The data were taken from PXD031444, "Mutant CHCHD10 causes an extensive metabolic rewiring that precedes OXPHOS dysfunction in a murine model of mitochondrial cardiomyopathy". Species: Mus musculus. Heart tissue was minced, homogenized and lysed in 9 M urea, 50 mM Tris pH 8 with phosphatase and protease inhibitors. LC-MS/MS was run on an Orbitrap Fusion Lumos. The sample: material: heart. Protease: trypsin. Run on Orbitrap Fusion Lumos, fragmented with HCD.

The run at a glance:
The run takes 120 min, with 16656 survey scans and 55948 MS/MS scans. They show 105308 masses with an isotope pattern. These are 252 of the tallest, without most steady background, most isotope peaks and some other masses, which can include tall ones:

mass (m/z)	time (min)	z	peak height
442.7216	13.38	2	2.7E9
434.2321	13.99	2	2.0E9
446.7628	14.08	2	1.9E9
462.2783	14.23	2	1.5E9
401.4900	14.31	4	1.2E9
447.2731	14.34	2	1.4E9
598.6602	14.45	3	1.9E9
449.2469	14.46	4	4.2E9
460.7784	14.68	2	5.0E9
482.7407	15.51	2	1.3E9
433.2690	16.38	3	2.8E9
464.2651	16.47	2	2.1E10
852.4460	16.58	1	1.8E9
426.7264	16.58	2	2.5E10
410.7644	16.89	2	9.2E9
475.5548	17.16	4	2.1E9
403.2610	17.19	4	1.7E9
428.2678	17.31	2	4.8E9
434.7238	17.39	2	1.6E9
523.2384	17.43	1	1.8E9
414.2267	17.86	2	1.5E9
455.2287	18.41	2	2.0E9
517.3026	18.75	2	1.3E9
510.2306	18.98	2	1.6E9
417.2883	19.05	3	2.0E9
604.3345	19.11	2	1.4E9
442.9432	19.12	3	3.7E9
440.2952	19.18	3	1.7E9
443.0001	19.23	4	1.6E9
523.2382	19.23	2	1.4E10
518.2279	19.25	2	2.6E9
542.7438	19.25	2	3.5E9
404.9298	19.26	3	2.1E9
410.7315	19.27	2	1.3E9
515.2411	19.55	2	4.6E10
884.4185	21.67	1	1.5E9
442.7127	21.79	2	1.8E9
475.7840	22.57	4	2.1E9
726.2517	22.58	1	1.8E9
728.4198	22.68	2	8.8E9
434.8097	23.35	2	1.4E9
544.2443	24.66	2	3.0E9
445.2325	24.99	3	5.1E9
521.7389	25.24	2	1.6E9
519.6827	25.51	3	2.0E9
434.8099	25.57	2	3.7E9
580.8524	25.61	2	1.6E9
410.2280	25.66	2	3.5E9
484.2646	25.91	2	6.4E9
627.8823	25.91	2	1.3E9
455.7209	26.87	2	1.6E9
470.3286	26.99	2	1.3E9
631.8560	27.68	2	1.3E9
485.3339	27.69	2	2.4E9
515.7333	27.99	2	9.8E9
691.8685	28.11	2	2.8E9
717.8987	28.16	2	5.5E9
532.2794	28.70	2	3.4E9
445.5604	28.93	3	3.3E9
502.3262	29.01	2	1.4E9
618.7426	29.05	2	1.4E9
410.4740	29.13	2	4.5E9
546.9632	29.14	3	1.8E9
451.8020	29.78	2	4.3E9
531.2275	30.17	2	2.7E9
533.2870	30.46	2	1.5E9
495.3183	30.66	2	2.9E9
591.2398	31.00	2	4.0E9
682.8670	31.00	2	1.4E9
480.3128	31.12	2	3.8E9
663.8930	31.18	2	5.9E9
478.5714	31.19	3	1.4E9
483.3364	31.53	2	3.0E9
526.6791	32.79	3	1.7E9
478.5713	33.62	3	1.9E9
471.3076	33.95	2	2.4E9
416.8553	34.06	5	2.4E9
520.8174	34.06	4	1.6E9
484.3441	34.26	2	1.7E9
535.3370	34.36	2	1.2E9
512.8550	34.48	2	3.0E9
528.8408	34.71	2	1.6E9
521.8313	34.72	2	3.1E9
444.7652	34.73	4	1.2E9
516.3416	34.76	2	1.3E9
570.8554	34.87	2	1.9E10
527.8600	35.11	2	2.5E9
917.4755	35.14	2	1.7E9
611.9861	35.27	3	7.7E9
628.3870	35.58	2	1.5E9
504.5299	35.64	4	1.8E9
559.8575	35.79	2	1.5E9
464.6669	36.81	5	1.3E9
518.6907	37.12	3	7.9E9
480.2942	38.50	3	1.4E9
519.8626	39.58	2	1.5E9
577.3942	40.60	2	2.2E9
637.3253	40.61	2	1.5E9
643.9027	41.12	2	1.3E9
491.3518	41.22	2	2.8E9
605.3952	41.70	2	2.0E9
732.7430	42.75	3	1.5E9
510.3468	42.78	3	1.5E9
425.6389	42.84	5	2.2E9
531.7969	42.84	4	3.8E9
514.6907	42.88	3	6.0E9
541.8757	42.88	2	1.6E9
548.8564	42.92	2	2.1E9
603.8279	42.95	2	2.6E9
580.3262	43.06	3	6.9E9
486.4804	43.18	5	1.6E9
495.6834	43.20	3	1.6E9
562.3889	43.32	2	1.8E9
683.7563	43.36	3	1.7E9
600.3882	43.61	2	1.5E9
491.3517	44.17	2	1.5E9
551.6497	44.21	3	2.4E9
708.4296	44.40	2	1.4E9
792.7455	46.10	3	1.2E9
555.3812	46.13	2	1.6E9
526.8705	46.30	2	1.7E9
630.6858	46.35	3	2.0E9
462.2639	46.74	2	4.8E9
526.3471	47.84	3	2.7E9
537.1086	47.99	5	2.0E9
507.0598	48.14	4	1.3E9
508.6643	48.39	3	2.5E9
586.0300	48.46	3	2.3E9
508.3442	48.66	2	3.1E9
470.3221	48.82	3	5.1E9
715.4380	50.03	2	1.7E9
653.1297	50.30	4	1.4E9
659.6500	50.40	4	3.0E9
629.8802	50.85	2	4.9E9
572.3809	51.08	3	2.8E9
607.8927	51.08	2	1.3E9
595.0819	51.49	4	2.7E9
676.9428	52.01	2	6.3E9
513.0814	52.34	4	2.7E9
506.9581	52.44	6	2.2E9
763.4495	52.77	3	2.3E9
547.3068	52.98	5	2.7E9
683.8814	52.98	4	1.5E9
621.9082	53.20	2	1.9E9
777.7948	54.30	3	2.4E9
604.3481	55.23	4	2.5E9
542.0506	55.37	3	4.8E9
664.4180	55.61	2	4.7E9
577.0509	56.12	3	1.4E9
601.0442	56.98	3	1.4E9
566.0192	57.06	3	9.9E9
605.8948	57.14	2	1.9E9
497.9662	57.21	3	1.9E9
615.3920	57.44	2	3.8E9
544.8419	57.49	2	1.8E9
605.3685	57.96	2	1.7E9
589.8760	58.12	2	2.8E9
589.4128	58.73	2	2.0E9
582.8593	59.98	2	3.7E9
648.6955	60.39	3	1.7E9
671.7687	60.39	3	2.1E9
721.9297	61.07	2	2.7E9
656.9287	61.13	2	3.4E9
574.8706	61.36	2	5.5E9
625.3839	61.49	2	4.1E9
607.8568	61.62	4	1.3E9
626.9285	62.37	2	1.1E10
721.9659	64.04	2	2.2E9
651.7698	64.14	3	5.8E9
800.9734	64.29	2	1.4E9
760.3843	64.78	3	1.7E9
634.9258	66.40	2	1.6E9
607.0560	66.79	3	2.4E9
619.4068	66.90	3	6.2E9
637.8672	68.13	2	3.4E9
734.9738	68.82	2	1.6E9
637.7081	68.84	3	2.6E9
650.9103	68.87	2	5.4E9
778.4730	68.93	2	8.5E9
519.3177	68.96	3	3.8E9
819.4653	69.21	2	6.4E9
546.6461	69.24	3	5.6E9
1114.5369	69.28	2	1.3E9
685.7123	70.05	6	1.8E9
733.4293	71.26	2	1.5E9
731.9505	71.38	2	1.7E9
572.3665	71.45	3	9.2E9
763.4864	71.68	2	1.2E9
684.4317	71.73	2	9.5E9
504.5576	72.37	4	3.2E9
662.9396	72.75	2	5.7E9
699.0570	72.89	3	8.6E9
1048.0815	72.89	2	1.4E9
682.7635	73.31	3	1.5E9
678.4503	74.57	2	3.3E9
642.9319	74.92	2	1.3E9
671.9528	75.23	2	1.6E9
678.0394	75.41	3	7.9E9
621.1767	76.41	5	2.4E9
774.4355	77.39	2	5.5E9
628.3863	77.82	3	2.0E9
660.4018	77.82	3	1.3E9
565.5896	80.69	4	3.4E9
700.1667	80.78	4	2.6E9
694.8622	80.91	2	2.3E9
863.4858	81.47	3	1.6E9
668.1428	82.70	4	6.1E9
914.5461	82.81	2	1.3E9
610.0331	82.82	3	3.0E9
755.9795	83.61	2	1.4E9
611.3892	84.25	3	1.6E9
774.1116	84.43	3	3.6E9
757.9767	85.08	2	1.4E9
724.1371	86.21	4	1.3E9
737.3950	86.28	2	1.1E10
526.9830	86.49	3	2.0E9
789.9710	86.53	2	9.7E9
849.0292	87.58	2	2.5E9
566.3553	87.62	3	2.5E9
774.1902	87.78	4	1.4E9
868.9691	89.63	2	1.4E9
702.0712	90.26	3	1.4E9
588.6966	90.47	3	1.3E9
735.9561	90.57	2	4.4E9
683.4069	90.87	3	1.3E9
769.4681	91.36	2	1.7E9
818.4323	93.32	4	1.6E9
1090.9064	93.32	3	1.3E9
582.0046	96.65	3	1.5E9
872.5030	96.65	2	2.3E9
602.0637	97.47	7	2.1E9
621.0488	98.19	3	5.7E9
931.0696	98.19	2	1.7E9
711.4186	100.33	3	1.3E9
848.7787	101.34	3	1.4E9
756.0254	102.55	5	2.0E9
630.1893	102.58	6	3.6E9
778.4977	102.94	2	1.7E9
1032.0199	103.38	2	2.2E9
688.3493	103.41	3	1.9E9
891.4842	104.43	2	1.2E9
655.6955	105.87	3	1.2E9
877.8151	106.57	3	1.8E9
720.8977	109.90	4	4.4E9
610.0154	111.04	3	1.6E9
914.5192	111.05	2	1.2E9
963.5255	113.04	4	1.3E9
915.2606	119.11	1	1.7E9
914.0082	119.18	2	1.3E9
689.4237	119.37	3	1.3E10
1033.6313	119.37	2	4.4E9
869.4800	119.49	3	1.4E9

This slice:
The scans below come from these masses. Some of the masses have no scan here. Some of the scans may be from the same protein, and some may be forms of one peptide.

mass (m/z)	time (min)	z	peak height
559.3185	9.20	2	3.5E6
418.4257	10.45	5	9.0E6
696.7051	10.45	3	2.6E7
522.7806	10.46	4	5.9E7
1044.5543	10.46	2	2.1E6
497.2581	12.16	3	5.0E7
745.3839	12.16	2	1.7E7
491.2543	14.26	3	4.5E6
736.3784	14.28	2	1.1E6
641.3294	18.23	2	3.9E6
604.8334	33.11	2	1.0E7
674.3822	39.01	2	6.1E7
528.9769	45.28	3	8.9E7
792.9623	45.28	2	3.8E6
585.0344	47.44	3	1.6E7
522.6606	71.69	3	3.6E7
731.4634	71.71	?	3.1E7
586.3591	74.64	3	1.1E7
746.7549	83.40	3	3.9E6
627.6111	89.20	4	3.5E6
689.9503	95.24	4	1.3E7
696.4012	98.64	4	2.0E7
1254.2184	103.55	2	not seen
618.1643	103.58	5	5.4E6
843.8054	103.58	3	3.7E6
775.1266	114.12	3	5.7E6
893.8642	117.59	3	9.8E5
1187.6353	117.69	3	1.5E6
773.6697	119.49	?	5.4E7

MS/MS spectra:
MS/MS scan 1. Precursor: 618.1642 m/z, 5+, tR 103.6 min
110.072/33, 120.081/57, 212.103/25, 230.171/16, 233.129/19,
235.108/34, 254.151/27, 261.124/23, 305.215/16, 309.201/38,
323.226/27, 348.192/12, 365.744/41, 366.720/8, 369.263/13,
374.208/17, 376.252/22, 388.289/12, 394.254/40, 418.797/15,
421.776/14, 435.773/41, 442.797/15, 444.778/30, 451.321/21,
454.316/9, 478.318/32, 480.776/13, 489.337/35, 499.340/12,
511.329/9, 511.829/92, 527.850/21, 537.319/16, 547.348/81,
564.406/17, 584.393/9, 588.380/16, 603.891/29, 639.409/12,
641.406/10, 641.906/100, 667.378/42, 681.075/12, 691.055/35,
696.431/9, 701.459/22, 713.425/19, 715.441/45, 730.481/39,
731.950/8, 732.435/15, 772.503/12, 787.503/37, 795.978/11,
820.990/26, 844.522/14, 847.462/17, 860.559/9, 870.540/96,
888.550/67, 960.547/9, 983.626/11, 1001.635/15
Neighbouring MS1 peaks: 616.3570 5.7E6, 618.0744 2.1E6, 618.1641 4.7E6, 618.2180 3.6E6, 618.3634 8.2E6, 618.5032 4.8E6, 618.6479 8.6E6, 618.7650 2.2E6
Peaks accounted for:
mz,ion
641.906,b6(2+)
120.081,imm(F)
715.441,b7(2+)
667.378,y9(2+)
110.072,imm(H)
820.990,b9(2+)
451.321,y1
527.850,b4(2+)
847.462,y5
374.208,int LPY
537.319,y7(2+)
305.215,cleaved tag
588.380,y2
732.435,y4
442.797,b2(2+)
480.776,y6(2+)
499.340,b3(2+)
960.547,y6
584.393,b5(2+)
366.720,y4(2+)
Call: [TMTpro]-FK[TMTpro]LGLDFPNLPYLIDGSHK[TMTpro] (0.99)
From: Glutathione S-transferase Mu 1 (Gstm1, P10649) (or a close relative)

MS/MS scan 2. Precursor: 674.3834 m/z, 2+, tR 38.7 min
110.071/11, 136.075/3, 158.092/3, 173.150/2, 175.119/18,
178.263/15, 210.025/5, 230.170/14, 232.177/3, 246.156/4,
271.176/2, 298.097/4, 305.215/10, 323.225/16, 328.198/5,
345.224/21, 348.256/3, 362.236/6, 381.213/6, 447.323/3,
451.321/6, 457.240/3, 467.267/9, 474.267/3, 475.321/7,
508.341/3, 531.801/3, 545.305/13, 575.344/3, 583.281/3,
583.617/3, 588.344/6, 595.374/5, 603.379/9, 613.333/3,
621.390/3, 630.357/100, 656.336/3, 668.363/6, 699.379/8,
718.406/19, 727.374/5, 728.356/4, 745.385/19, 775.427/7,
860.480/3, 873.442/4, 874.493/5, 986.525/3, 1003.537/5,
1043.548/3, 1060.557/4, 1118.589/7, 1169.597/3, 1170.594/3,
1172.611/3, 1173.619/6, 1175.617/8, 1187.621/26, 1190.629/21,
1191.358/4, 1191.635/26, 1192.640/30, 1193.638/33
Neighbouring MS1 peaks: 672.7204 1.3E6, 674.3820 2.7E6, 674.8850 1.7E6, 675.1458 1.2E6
Peaks accounted for:
mz,ion
630.357,y6
345.224,y3
718.406,b4
745.385,y7
175.119,y1
305.215,cleaved tag
603.379,b3
775.427,b5
475.321,b2
362.236,b1
874.493,b6
727.374,y7-H2O
1003.537,b7
328.198,y3-NH3
1060.557,b8
873.442,y8
728.356,y7-NH3
986.525,y9
158.092,y1-NH3
613.333,y6-NH3
457.240,y4-NH3
447.323,a2
474.267,y4
271.176,y2-NH3
Call: [TMTpro]-GLQN[Deamidated]GVEGLR (0.99)
From: L-2-hydroxyglutarate dehydrogenase, mitochondrial (L2hgdh, Q91YP0)

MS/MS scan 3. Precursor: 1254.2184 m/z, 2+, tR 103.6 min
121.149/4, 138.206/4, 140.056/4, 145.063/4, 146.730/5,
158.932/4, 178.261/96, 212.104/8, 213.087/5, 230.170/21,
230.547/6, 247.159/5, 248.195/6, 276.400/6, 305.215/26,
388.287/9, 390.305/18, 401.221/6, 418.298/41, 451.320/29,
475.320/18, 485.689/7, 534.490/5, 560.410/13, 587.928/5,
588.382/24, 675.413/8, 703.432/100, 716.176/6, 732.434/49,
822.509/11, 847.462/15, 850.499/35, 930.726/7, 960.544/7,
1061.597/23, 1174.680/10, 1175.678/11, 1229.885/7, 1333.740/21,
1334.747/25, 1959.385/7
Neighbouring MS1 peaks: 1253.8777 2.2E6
Against scan 1, this peptide measures about 579.36 Da lighter. Recurring here: that scan's y1, y2, y4, y5 and y6.
Peaks accounted for:
mz,ion
703.432,b4
732.434,y4
418.298,b1
850.499,b5
451.320,y1
305.215,cleaved tag
1334.747,y9 isotope
588.382,y2
1061.597,b7
1333.740,y9
390.305,a1
475.320,b2
847.462,y5
560.410,a3
822.509,a5
1175.678,b8 isotope
1174.680,b8
212.104,int PN
675.413,y3
960.544,y6
Call: [TMTpro]-LGLDFPNLPYLIDGSHK[TMTpro] (0.99)
From: Glutathione S-transferase Mu 1 (Gstm1, P10649) (or a close relative)

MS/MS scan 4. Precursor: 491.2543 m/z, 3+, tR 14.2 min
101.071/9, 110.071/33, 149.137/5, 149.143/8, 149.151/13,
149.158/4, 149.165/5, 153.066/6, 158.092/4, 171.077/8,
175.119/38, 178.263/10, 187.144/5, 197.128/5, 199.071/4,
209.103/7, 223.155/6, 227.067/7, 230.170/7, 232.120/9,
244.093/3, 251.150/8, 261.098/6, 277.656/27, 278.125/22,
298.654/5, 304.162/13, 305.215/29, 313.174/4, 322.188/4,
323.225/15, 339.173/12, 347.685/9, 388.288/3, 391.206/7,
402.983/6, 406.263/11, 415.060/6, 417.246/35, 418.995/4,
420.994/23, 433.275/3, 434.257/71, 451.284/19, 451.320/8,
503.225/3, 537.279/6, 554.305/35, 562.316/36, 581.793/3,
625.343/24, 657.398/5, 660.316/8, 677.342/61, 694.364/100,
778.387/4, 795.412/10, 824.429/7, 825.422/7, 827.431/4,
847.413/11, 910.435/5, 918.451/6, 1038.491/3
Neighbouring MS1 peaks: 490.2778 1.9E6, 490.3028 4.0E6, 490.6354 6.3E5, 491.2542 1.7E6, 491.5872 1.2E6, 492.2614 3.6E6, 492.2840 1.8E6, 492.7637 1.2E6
Peaks accounted for:
mz,ion
694.364,y6
434.257,b1
677.342,b3
175.119,y1
562.316,b2
417.246,y3
554.305,y4
110.071,imm(H)
305.215,cleaved tag
277.656,y4(2+)
625.343,y5
278.125,int S[Dehydrated]AH
304.162,y2
339.173,y6-NH3(2+)
406.263,a1
847.413,b5
795.412,y7
101.071,imm(Q)
347.685,y6(2+)
660.316,b3-NH3
251.150,int HL
171.077,int TS[Dehydrated]
209.103,int AH
391.206,int S[Dehydrated]AHL
153.066,int TS[Dehydrated]-H2O
918.451,b6
223.155,int HL-CO
537.279,y4-NH3
910.435,y8
313.174,y5(2+)
158.092,y1-NH3
322.188,int AHL
778.387,b4
244.093,int QD
1038.491,y9
Call: [TMTpro]-EQDTS[Dehydrated]AHLER (0.90)
From: Myosin-6 (Myh6, Q02566) (or a close relative)

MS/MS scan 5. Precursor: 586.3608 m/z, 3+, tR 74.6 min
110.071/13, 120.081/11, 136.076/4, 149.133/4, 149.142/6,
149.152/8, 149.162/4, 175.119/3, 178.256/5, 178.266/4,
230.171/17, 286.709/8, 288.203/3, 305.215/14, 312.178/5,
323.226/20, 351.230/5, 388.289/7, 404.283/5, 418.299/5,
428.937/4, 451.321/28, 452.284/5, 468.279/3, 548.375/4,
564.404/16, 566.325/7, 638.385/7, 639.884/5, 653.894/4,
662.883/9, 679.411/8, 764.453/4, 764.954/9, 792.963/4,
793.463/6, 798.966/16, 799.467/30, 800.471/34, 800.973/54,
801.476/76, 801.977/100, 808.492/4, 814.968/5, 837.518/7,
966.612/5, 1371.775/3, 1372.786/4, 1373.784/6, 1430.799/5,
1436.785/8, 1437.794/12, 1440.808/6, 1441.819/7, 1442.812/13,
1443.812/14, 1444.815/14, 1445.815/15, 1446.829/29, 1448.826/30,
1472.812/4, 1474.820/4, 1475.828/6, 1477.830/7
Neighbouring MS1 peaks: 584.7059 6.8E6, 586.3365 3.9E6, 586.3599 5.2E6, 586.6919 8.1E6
Peaks accounted for: none
Call: unassigned

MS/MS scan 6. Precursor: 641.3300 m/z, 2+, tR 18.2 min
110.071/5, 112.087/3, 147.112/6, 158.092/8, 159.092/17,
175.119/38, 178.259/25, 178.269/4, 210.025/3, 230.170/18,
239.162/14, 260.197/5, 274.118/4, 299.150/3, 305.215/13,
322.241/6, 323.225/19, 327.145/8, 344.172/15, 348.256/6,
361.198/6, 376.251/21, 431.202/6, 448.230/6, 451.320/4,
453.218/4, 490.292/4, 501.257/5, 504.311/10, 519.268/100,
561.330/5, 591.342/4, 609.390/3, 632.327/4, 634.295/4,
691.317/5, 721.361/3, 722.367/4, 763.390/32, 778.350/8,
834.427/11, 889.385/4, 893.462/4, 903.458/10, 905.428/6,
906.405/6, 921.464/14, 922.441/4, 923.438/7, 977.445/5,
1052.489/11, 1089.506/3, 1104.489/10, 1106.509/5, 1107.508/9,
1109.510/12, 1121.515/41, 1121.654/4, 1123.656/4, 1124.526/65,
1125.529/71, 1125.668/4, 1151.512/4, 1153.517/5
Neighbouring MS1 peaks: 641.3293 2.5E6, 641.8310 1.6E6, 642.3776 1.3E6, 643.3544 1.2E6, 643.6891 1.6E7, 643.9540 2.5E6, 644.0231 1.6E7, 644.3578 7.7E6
Peaks accounted for:
mz,ion
519.268,y4
175.119,y1
763.390,b5
376.251,b1
159.092,imm(W)
344.172,y2-NH3
921.464,b7
305.215,cleaved tag
834.427,b6
504.311,b2
903.458,b7-H2O
158.092,y1-NH3
778.350,y7
448.230,y3
906.405,y8
431.202,y3-NH3
348.256,a1
361.198,y2
691.317,y6
501.257,y4-H2O
274.118,int SW
632.327,precursor-H2O(2+)
889.385,y8-NH3
893.462,a7
591.342,b3
634.295,y5
112.087,imm(R-NH3)
Call: [TMTpro]-AQSGDASWR (0.99)
From: Nestin (Nes, Q6P5H2)

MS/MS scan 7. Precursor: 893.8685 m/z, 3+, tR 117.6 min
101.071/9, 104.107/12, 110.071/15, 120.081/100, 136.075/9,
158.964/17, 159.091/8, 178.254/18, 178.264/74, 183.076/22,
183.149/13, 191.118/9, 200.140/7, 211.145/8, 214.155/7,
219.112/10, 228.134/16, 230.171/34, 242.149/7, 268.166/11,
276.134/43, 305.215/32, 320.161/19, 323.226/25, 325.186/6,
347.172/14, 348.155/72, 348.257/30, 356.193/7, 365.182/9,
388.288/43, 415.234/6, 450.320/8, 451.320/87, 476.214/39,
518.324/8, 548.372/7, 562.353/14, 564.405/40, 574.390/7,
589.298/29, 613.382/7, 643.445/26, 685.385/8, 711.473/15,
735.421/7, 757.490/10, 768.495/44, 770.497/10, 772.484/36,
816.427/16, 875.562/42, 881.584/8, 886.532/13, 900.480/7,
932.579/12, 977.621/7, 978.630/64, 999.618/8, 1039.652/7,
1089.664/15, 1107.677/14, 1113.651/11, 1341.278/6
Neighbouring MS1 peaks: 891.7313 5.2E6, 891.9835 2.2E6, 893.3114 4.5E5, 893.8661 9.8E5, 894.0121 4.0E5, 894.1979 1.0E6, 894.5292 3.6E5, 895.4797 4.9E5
Peaks accounted for:
mz,ion
120.081,imm(F)
451.320,y1
348.155,b3
978.630,y6
768.495,y4
276.134,int FQ
875.562,y10(2+)
564.405,y2
476.214,b4
772.484,int PLK[TMTpro]E
305.215,cleaved tag
589.298,b5
643.445,int PLK[TMTpro]
183.076,b2-H2O
320.161,a3
816.427,b7
228.134,int IN
1089.664,y7-H2O
711.473,y3
347.172,int AFQ
562.353,int K[TMTpro]E
1107.677,y7
183.149,int PL-CO
932.579,y11(2+)
268.166,int PLG
770.497,y8(2+)
757.490,int NPLK[TMTpro]
219.112,int AF
191.118,int AF-CO
101.071,imm(Q)
881.584,y5
211.145,int PL
214.155,int QI-CO
200.140,int IN-CO
242.149,int QI
356.193,int QIN
415.234,int PLGF
325.186,int LNP
Call: [Acetyl]-SAFQINLNPLK[TMTpro]EPLGFIK[TMTpro] (0.90)
From: Synaptophysin-like protein 1 (Sypl1, O09117)

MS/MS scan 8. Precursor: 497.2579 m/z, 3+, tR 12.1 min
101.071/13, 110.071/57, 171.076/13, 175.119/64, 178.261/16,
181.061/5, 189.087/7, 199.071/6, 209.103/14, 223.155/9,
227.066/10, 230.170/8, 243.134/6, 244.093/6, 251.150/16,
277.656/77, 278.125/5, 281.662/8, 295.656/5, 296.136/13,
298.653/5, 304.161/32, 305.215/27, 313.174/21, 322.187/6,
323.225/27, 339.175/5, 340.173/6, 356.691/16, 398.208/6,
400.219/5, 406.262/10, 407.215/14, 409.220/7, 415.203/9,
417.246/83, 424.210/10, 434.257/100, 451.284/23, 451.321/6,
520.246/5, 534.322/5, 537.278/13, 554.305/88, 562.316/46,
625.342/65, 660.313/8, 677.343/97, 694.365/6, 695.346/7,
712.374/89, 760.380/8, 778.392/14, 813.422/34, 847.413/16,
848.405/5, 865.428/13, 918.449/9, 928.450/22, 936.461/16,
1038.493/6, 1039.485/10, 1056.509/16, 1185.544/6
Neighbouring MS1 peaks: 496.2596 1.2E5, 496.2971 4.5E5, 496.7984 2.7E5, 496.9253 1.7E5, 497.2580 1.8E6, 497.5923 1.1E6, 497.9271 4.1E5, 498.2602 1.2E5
Relative to scan 4, this peptide measures about 18.01 Da heavier. Shared peaks include scan 4's b4, y1, y2, y3, y4, y4(2+), y5 and y5(2+). Moved by the same mass, divided by the ion's charge: scan 4's b5 to 865.428, b6 to 936.461, y6 to 712.374, y6(2+) to 356.691, y7 to 813.422.
Peaks accounted for:
mz,ion
434.257,b1
677.343,b3
712.374,y6
554.305,y4
417.246,y3
277.656,y4(2+)
625.342,y5
175.119,y1
110.071,imm(H)
562.316,b2
813.422,y7
304.161,y2
305.215,cleaved tag
928.450,y8
313.174,y5(2+)
936.461,b6
251.150,int HL
1056.509,y9
356.691,y6(2+)
847.413,b5-H2O
778.392,b4
407.215,y7(2+)
209.103,int AH
101.071,imm(Q)
171.076,int TS-H2O
296.136,int SAH
537.278,y4-NH3
865.428,b5
1039.485,y9-NH3
406.262,a1
918.449,b6-H2O
223.155,int HL-CO
760.380,b4-H2O
660.313,b3-NH3
695.346,y6-NH3
189.087,int TS
409.220,int SAHL
244.093,int QD
1038.493,y9-H2O
398.208,y7-H2O(2+)
694.365,y6-H2O
243.134,int LE
322.187,int AHL
400.219,y3-NH3
520.246,y9-NH3(2+)
278.125,int SAH-H2O
534.322,a2
Call: [TMTpro]-EQDTSAHLER (0.99)
From: Myosin-6 (Myh6, Q02566) (or a close relative)

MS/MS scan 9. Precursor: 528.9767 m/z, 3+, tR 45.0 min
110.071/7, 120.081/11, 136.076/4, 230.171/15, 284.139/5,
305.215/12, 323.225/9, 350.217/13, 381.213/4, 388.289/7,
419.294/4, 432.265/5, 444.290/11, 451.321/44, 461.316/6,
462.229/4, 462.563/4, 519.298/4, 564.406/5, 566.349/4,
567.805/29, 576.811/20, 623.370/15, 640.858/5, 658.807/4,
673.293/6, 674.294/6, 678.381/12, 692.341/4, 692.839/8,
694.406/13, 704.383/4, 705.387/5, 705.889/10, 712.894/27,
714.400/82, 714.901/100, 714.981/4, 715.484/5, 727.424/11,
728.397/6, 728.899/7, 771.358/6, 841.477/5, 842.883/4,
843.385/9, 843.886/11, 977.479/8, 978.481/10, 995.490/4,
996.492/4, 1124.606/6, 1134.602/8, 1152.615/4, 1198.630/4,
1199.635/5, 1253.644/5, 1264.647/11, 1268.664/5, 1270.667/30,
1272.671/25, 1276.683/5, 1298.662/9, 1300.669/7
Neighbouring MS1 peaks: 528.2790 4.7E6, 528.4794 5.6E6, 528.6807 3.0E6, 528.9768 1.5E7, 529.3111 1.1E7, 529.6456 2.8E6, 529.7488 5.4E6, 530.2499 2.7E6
Peaks accounted for:
mz,ion
451.321,y1
567.805,b7(2+)
623.370,y3
694.406,y4
305.215,cleaved tag
727.424,b3-NH3
120.081,imm(F)
1134.602,b7
461.316,b1
1124.606,y7
674.294,int PWFAGD
841.477,y5
566.349,y2
Call: [TMTpro]-RPWFAGDK[TMTpro] (0.99)
From: Glutathione S-transferase Mu 1 (Gstm1, P10649) (or a close relative)

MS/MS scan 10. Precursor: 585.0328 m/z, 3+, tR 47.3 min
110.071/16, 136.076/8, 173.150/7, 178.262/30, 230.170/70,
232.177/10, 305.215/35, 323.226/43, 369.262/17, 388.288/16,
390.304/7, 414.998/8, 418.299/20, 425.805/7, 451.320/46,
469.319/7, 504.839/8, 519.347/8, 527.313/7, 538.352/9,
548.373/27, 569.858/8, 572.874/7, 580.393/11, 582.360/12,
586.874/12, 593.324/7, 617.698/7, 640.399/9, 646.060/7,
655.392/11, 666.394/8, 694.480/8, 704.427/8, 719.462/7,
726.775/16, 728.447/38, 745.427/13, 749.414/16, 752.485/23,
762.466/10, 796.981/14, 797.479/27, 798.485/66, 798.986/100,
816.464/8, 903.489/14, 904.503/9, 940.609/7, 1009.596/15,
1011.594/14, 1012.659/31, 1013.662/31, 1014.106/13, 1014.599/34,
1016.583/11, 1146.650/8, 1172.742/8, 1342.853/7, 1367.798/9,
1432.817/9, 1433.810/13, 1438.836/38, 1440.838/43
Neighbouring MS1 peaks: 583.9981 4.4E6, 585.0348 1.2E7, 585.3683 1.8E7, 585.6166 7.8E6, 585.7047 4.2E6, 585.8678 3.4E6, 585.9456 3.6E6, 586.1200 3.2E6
Peaks accounted for:
mz,ion
451.320,y1
305.215,cleaved tag
369.262,b1(2+)
903.489,y5
745.427,y3
582.360,y2
1016.583,y6
504.839,b4(2+)
136.076,imm(Y)
816.464,y4
469.319,b3(2+)
425.805,b2(2+)
Call: [TMTpro]-K[TMTpro]ISAYMK[TMTpro] (0.90)
From: Glutathione S-transferase Mu 1 (Gstm1, P10649) (or a close relative)

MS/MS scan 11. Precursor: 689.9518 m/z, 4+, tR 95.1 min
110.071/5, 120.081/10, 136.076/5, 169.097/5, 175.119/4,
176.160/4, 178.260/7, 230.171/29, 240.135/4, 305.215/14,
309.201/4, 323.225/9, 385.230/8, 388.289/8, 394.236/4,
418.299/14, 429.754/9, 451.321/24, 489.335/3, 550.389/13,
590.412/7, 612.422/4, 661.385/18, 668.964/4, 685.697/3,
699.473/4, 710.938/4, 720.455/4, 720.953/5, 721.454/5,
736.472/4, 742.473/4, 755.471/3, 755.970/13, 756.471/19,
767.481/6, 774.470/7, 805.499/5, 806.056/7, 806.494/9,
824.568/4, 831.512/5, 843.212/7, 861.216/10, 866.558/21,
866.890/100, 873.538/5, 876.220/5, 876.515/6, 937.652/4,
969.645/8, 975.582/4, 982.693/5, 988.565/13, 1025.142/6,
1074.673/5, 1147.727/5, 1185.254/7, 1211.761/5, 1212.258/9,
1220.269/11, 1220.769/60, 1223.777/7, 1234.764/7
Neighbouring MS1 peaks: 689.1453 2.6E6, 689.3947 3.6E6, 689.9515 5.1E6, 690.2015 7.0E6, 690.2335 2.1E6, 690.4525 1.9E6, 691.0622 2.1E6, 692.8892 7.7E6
Peaks accounted for:
mz,ion
451.321,y1
661.385,b3
305.215,cleaved tag
418.299,b1
550.389,y2
988.565,b6
774.470,b4
590.412,y7(3+)
767.481,b8(2+)
873.538,b5
831.512,b9(2+)
982.693,y3
699.473,y10(3+)
736.472,b11(3+)
710.938,b7(2+)
612.422,y5(2+)
668.964,y6(2+)
685.697,precursor-NH3(4+)
Call: [TMTpro]-LQDLVDK[TMTpro]LQLK[TMTpro]VK[TMTpro] (0.99)
From: Myosin-6 (Myh6, Q02566) (or a close relative)

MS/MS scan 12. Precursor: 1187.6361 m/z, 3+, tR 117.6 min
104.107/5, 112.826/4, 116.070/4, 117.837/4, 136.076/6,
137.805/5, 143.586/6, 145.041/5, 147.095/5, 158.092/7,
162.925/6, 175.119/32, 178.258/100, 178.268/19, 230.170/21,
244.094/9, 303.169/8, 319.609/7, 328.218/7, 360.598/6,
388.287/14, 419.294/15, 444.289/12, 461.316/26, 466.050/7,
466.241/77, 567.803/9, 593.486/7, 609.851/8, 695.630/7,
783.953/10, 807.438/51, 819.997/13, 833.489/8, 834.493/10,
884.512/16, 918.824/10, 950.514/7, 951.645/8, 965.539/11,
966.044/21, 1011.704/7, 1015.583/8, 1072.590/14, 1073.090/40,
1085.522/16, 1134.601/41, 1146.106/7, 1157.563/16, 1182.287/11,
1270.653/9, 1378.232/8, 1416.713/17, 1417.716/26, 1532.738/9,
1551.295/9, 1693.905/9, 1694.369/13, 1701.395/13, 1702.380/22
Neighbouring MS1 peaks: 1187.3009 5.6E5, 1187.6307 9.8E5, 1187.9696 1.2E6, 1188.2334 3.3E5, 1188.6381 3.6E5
Peaks accounted for:
mz,ion
466.241,y3
807.438,y6
1134.601,b7
1073.090,b13(2+) isotope
175.119,y1
461.316,b1
1417.716,y11 isotope
966.044,b11(2+) isotope
1416.713,y11
1085.522,y8
1072.590,b13(2+)
965.539,b11(2+)
783.953,b8(2+)
567.803,b7(2+)
244.094,int AGD
833.489,b9(2+)
158.092,y1-NH3
136.076,imm(Y)
Call: [TMTpro]-RPWFAGDK[TMTpro]VTYVDFLAYDILDQYR with an M+1 precursor (0.90)
From: Glutathione S-transferase Mu 1 (Gstm1, P10649) (or a close relative)

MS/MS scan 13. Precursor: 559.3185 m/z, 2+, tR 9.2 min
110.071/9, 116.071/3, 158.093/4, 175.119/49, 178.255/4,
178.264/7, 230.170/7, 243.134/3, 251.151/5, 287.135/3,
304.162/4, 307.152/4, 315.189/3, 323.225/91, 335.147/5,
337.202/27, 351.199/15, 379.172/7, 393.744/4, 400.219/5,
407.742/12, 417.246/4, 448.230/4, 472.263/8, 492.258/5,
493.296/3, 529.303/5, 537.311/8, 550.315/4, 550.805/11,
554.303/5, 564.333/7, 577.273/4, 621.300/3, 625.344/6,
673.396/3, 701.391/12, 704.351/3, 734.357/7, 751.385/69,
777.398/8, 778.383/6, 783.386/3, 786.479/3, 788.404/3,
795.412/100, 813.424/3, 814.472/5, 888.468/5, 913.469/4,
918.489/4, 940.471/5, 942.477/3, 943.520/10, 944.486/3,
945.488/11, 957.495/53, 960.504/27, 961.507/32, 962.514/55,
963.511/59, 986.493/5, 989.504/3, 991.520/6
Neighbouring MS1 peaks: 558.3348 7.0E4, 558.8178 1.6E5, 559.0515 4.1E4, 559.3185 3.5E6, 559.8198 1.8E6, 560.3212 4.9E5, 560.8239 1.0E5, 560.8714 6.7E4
Relative to scan 8, this peptide measures about 372.13 Da lighter. The peaks in common include scan 8's y1, y2, y3, y4 and y5. Shifted by that mass: that scan's b5 to 493.296 (b2 here), b6 to 564.333 (b3 here).
Peaks accounted for:
mz,ion
175.119,y1
351.199,b4(2+)
407.742,b5(2+)
701.391,b4
550.805,precursor-NH3(2+)
943.520,b6
110.071,imm(H)
472.263,b6(2+)
564.333,b3
625.344,y5
400.219,y3-NH3
814.472,b5
554.303,y4
550.315,precursor-H2O(2+)
158.093,y1-NH3
304.162,y2
417.246,y3
287.135,y2-NH3
673.396,a4
786.479,a5
493.296,b2
Call: [TMTpro]-TSAHLER (0.95)
From: Myosin-6 (Myh6, Q02566) (or a close relative)

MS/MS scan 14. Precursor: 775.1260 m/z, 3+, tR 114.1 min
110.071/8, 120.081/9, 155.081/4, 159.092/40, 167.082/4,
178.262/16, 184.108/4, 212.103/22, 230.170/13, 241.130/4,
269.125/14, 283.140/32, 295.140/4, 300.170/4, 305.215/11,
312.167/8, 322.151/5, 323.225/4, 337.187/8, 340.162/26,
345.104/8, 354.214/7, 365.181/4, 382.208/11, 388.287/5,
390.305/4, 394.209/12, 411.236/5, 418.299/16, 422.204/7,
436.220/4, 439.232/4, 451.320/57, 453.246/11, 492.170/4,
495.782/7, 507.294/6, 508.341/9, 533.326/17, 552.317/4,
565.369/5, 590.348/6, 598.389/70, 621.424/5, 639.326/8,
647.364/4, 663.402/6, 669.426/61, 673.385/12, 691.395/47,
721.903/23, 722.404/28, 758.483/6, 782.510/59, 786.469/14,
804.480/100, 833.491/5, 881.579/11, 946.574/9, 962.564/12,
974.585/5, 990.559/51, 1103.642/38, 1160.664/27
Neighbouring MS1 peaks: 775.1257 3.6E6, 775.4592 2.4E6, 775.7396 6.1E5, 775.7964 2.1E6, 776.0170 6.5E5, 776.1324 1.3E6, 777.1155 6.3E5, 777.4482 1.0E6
Peaks accounted for:
mz,ion
804.480,b5
598.389,y2
669.426,y3
782.510,y4
451.320,y1
990.559,b6
691.395,b4
159.092,imm(W)
1103.642,b7
283.140,int PNA
1160.664,b8
340.162,int GPNA
212.103,int PN
533.326,b2
418.299,b1
786.469,b5-H2O
269.125,int GPN
962.564,a6
673.385,b4-H2O
881.579,y5
382.208,int LGPN
305.215,cleaved tag
120.081,imm(F)
590.348,b3
663.402,a4
184.108,int PN-CO
155.081,int GP
390.305,a1
300.170,int IW
Call: [TMTpro]-LDGTIWLGPNAVLAFK[TMTpro] (0.99)
From: L-2-hydroxyglutarate dehydrogenase, mitochondrial (L2hgdh, Q91YP0)
Apparently also in the isolation window: [TMTpro]-LLGNMIVIVLGHHLGK[TMTpro]/3 at m/z 774.82, with y2 508.341, y3 621.424, y4 758.483, b5 833.491, b6 946.574

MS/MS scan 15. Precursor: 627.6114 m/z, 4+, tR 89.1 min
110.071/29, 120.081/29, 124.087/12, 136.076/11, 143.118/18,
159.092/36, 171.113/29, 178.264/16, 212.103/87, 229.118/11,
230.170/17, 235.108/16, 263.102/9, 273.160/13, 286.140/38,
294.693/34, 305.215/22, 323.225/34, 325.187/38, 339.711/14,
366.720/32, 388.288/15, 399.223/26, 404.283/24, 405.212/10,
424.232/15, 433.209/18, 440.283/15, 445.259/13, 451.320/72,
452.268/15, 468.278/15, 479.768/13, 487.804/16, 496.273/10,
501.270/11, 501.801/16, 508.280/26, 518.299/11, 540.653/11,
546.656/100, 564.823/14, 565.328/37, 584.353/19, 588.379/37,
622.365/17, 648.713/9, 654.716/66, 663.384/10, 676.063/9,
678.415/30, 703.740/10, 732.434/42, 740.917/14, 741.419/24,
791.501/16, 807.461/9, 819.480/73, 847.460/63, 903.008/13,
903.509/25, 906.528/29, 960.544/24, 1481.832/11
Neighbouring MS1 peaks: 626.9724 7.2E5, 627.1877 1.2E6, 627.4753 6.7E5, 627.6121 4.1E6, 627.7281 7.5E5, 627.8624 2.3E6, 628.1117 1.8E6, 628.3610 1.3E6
Same neutral mass as scan 3, at another charge, but 14 min earlier. The peaks in common include scan 3's y1, y2, y4, y5 and y6.
Peaks accounted for:
mz,ion
451.320,y1
847.460,y5
732.434,y4
286.140,int GLD
325.187,int PNL
588.379,y2
294.693,y2(2+)
366.720,y4(2+)
120.081,imm(F)
110.071,imm(H)
399.223,int LIDG
903.509,y13(2+) isotope
960.544,y6
305.215,cleaved tag
433.209,int GLDF
424.232,y5(2+)
903.008,y13(2+)
136.076,imm(Y)
Call: [TMTpro]-LGLDFPNLPYLIDGSHK[TMTpro] (0.90)
From: Glutathione S-transferase Mu 1 (Gstm1, P10649) (or a close relative)

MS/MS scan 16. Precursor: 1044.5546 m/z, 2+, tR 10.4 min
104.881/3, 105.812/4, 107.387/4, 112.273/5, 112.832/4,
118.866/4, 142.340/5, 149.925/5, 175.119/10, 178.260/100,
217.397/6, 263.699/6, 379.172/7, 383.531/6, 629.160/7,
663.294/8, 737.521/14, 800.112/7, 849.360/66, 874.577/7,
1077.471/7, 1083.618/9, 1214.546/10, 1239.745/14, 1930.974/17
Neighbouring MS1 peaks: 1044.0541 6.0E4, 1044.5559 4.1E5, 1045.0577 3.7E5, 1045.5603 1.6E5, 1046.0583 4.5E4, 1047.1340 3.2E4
Peaks accounted for:
mz,ion
849.360,y7
1239.745,b5
737.521,b1
175.119,y1
663.294,y5
874.577,b2
1077.471,y9
Call: [TMTpro]-K[TMTpro]HHLDGETEEER (0.99)
From: Glutathione S-transferase Mu 1 (Gstm1, P10649)

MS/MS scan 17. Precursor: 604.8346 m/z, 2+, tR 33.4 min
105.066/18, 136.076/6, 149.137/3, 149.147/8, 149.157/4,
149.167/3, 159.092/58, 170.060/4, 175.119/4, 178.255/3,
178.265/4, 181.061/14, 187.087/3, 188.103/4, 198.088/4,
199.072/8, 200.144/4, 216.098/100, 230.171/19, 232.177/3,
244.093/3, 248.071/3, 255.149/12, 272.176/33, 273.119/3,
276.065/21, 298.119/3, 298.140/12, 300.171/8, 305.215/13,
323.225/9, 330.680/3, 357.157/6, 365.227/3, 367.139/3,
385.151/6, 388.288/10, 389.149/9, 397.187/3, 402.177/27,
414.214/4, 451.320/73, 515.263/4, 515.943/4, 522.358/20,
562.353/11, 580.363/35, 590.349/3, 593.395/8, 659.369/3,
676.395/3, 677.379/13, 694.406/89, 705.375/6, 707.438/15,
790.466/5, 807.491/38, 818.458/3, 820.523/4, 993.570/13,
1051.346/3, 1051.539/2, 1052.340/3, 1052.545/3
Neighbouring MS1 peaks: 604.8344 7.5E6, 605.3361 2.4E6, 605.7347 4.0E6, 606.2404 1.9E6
Peaks accounted for:
mz,ion
216.098,b2
694.406,y3
451.320,y1
159.092,imm(W)
807.491,y4
580.363,y2
272.176,int WL-CO
402.177,b3
677.379,y3-NH3
993.570,y5
305.215,cleaved tag
562.353,y2-H2O
199.072,b2-NH3
300.171,int WL
385.151,b3-NH3
790.466,y4-NH3
188.103,a2
515.263,b4
414.214,int WLN
198.088,b2-H2O
676.395,y3-H2O
244.093,int NE
Call: SQWLNEK[TMTpro] (0.99)
From: Glutathione S-transferase Mu 1 (Gstm1, P10649) (or a close relative)

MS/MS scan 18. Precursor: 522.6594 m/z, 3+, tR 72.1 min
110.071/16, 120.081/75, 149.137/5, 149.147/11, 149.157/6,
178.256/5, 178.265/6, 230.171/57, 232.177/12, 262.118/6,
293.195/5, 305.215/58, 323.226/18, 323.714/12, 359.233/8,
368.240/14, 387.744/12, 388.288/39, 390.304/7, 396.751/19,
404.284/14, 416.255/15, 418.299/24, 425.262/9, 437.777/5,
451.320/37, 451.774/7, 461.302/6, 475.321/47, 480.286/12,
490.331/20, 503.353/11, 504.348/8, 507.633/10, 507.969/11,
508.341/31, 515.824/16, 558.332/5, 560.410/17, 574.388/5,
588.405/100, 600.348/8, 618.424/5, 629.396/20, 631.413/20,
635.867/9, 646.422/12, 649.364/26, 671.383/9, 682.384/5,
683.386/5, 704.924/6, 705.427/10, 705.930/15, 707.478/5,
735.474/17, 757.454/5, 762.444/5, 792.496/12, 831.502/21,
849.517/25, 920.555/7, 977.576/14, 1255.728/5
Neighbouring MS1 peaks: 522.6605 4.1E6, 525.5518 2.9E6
Peaks accounted for: none
Call: no confident match

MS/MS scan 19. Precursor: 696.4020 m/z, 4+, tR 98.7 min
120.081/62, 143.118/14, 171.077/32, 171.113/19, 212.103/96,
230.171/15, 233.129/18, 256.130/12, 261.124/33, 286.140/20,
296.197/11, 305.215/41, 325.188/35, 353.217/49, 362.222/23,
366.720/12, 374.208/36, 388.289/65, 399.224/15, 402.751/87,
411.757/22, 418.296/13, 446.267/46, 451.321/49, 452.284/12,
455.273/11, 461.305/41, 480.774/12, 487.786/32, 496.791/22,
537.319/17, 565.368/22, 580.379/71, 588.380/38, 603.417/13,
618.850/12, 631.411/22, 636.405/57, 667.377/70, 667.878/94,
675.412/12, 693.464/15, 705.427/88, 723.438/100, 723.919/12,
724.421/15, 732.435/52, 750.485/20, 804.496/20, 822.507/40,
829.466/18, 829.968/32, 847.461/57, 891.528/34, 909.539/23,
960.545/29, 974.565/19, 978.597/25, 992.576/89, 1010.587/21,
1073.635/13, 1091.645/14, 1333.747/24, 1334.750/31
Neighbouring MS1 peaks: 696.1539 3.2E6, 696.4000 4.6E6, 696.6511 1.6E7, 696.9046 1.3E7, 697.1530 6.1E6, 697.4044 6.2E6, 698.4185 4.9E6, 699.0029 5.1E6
Compared with scan 1, this peptide measures about 304.21 Da lighter. The peaks in common include that scan's y2, y4, y4(2+), y5, y6, y6(2+), y7(2+) and y9(2+).
Peaks accounted for:
mz,ion
667.878,y9(2+) isotope
580.379,b2
667.377,y9(2+)
120.081,imm(F)
847.461,y5
732.435,y4
451.321,y1
305.215,cleaved tag
588.380,y2
374.208,int LPY
325.188,int PNL
829.968,y12(2+) isotope
1334.750,y9 isotope
960.545,y6
978.597,b6
1333.747,y9
750.485,b4
286.140,int GLD
829.466,y12(2+)
537.319,y7(2+)
399.224,int LGLD
693.464,b3
724.421,y10(2+) isotope
1073.635,y7
603.417,int K[TMTpro]LG
480.774,y6(2+)
366.720,y4(2+)
675.412,y3
723.919,y10(2+)
618.850,y8(2+)
Call: FK[TMTpro]LGLDFPNLPYLIDGSHK[TMTpro] (0.99)
From: Glutathione S-transferase Mu 1 (Gstm1, P10649) (or a close relative)

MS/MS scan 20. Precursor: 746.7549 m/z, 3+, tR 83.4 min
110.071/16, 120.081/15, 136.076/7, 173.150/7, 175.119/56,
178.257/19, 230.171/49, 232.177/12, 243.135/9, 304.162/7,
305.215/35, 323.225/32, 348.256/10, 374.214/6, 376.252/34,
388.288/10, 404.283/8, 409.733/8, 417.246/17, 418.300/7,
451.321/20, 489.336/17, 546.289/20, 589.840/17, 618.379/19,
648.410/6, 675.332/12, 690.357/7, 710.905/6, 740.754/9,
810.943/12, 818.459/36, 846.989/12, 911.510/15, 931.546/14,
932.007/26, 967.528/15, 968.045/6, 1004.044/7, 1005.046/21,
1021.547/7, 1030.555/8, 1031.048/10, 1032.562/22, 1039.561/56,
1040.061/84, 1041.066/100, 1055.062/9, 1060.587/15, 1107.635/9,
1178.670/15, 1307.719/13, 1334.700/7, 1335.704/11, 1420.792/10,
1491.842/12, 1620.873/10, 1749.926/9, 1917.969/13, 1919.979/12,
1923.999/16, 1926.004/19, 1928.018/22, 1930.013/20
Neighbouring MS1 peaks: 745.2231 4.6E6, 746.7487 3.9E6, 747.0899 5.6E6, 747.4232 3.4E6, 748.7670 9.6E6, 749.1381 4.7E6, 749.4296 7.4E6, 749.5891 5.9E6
Peaks accounted for:
mz,ion
175.119,y1
818.459,b5
305.215,cleaved tag
376.252,b1
932.007,y13(2+)
546.289,y4
618.379,b3
589.840,y7(2+)
417.246,y3
489.336,b2
1178.670,y7
1060.587,b7
911.510,b11(2+)
931.546,b6
1307.719,y8
1491.842,y10
846.989,b10(2+)
675.332,y5
810.943,y11(2+)
1620.873,y11
1420.792,y9
348.256,a1
1749.926,y12
1107.635,y6
740.754,precursor-H2O(3+)
304.162,y2
710.905,y9(2+)
968.045,b12(2+)
Call: [TMTpro]-ALEEALEAK[TMTpro]EELER (0.99)
From: Myosin-11 (Myh11, O08638)

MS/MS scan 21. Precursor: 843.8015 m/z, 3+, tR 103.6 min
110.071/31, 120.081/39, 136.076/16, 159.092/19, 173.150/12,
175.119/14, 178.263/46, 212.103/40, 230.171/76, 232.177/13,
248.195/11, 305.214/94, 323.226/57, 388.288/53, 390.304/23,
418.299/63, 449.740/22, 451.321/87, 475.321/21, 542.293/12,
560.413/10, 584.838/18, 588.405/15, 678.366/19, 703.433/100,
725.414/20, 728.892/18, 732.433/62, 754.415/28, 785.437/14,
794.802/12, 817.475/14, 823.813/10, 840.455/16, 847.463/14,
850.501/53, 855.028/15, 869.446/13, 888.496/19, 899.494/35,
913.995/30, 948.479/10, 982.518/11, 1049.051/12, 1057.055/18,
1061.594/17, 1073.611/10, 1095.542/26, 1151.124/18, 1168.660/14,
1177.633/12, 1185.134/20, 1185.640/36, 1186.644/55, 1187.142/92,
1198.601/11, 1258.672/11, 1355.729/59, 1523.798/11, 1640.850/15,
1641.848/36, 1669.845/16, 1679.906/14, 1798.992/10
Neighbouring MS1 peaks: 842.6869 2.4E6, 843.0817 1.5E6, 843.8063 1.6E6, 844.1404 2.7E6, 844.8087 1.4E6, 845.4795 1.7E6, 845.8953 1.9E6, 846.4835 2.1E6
Relative to scan 3, the neutral mass is about 21.96 Da heavier. The peaks in common include that scan's b1, b2, b4, b5, b7, y1 and y4. Shifted by that mass: that scan's y6 to 982.518, y9 to 1355.729.
Peaks accounted for:
mz,ion
703.433,b4
305.214,cleaved tag
451.321,y1
418.299,b1
732.433,y4
1355.729,y9
850.501,b5
120.081,imm(F)
110.071,imm(H)
913.995,y13(2+)
390.304,a1
475.321,b2
678.366,y9(2+)
1061.594,b7
840.455,y12(2+)
136.076,imm(Y)
588.405,b3
1679.906,y12
869.446,y5
1258.672,y8
982.518,y6
560.413,a3
Call: [TMTpro]-LGLDFPNLPYLIDGSHK[TMTpro] plus a sodium ion in place of a proton (+21.982 Da), site not determined (0.90)
From: Glutathione S-transferase Mu 1 (Gstm1, P10649) (or a close relative)

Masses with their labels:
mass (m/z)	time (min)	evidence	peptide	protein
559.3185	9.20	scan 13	[TMTpro]-TSAHLER	Myh6 (or a close relative)
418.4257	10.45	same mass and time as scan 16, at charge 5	[TMTpro]-K[TMTpro]HHLDGETEEER	Gstm1
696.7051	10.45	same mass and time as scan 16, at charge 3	[TMTpro]-K[TMTpro]HHLDGETEEER	Gstm1
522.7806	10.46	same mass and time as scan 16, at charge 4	[TMTpro]-K[TMTpro]HHLDGETEEER	Gstm1
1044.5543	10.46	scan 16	[TMTpro]-K[TMTpro]HHLDGETEEER	Gstm1
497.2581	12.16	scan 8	[TMTpro]-EQDTSAHLER	Myh6 (or a close relative)
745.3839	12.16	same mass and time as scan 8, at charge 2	[TMTpro]-EQDTSAHLER	Myh6 (or a close relative)
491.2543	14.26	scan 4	[TMTpro]-EQDTS[Dehydrated]AHLER	Myh6 (or a close relative)
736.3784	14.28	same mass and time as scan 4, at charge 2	[TMTpro]-EQDTS[Dehydrated]AHLER	Myh6 (or a close relative)
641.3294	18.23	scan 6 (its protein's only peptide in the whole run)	[TMTpro]-AQSGDASWR	Nes (rests on one peptide)
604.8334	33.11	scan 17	SQWLNEK[TMTpro]	Gstm1 (or a close relative)
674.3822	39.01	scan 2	[TMTpro]-GLQN[Deamidated]GVEGLR	L2hgdh
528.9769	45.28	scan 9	[TMTpro]-RPWFAGDK[TMTpro]	Gstm1 (or a close relative)
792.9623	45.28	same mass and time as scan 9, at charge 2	[TMTpro]-RPWFAGDK[TMTpro]	Gstm1 (or a close relative)
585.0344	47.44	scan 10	[TMTpro]-K[TMTpro]ISAYMK[TMTpro]	Gstm1 (or a close relative)
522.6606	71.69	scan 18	unknown	-
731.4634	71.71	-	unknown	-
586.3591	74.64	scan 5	unknown	-
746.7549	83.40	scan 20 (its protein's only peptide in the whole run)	[TMTpro]-ALEEALEAK[TMTpro]EELER	Myh11 (rests on one peptide)
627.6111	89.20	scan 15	[TMTpro]-LGLDFPNLPYLIDGSHK[TMTpro]	Gstm1 (or a close relative)
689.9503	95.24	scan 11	[TMTpro]-LQDLVDK[TMTpro]LQLK[TMTpro]VK[TMTpro]	Myh6 (or a close relative)
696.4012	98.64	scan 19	FK[TMTpro]LGLDFPNLPYLIDGSHK[TMTpro]	Gstm1 (or a close relative)
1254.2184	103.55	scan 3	[TMTpro]-LGLDFPNLPYLIDGSHK[TMTpro]	Gstm1 (or a close relative)
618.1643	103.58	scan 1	[TMTpro]-FK[TMTpro]LGLDFPNLPYLIDGSHK[TMTpro]	Gstm1 (or a close relative)
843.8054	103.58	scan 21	[TMTpro]-LGLDFPNLPYLIDGSHK[TMTpro] plus a sodium ion in place of a proton (+21.982 Da), site not determined	Gstm1 (or a close relative)
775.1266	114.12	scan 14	[TMTpro]-LDGTIWLGPNAVLAFK[TMTpro]	L2hgdh
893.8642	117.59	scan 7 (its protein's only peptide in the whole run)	[Acetyl]-SAFQINLNPLK[TMTpro]EPLGFIK[TMTpro]	Sypl1 (rests on one peptide)
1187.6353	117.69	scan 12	[TMTpro]-RPWFAGDK[TMTpro]VTYVDFLAYDILDQYR with an M+1 precursor	Gstm1 (or a close relative)
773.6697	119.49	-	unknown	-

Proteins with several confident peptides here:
- Scans 1, 3, 9, 10, 12, 15, 16, 17, 19 and 21: 7 peptides of Glutathione S-transferase Mu 1 (Gstm1, P10649). These scans cover residues 44-69, 83-94, 145-168 and 193-199 of its 218 residues. 6 of the peptides could also come from a close relative.
- Scans 2 and 14: 2 peptides of L-2-hydroxyglutarate dehydrogenase, mitochondrial (L2hgdh, Q91YP0). These scans cover residues 157-166 and 320-335 of its 464 residues.
- Scans 4, 8, 11 and 13: 3 peptides of Myosin-6 (Myh6, Q02566). These scans cover residues 1774-1783 and 1866-1878 of its 1938 residues. Each could also come from a close relative.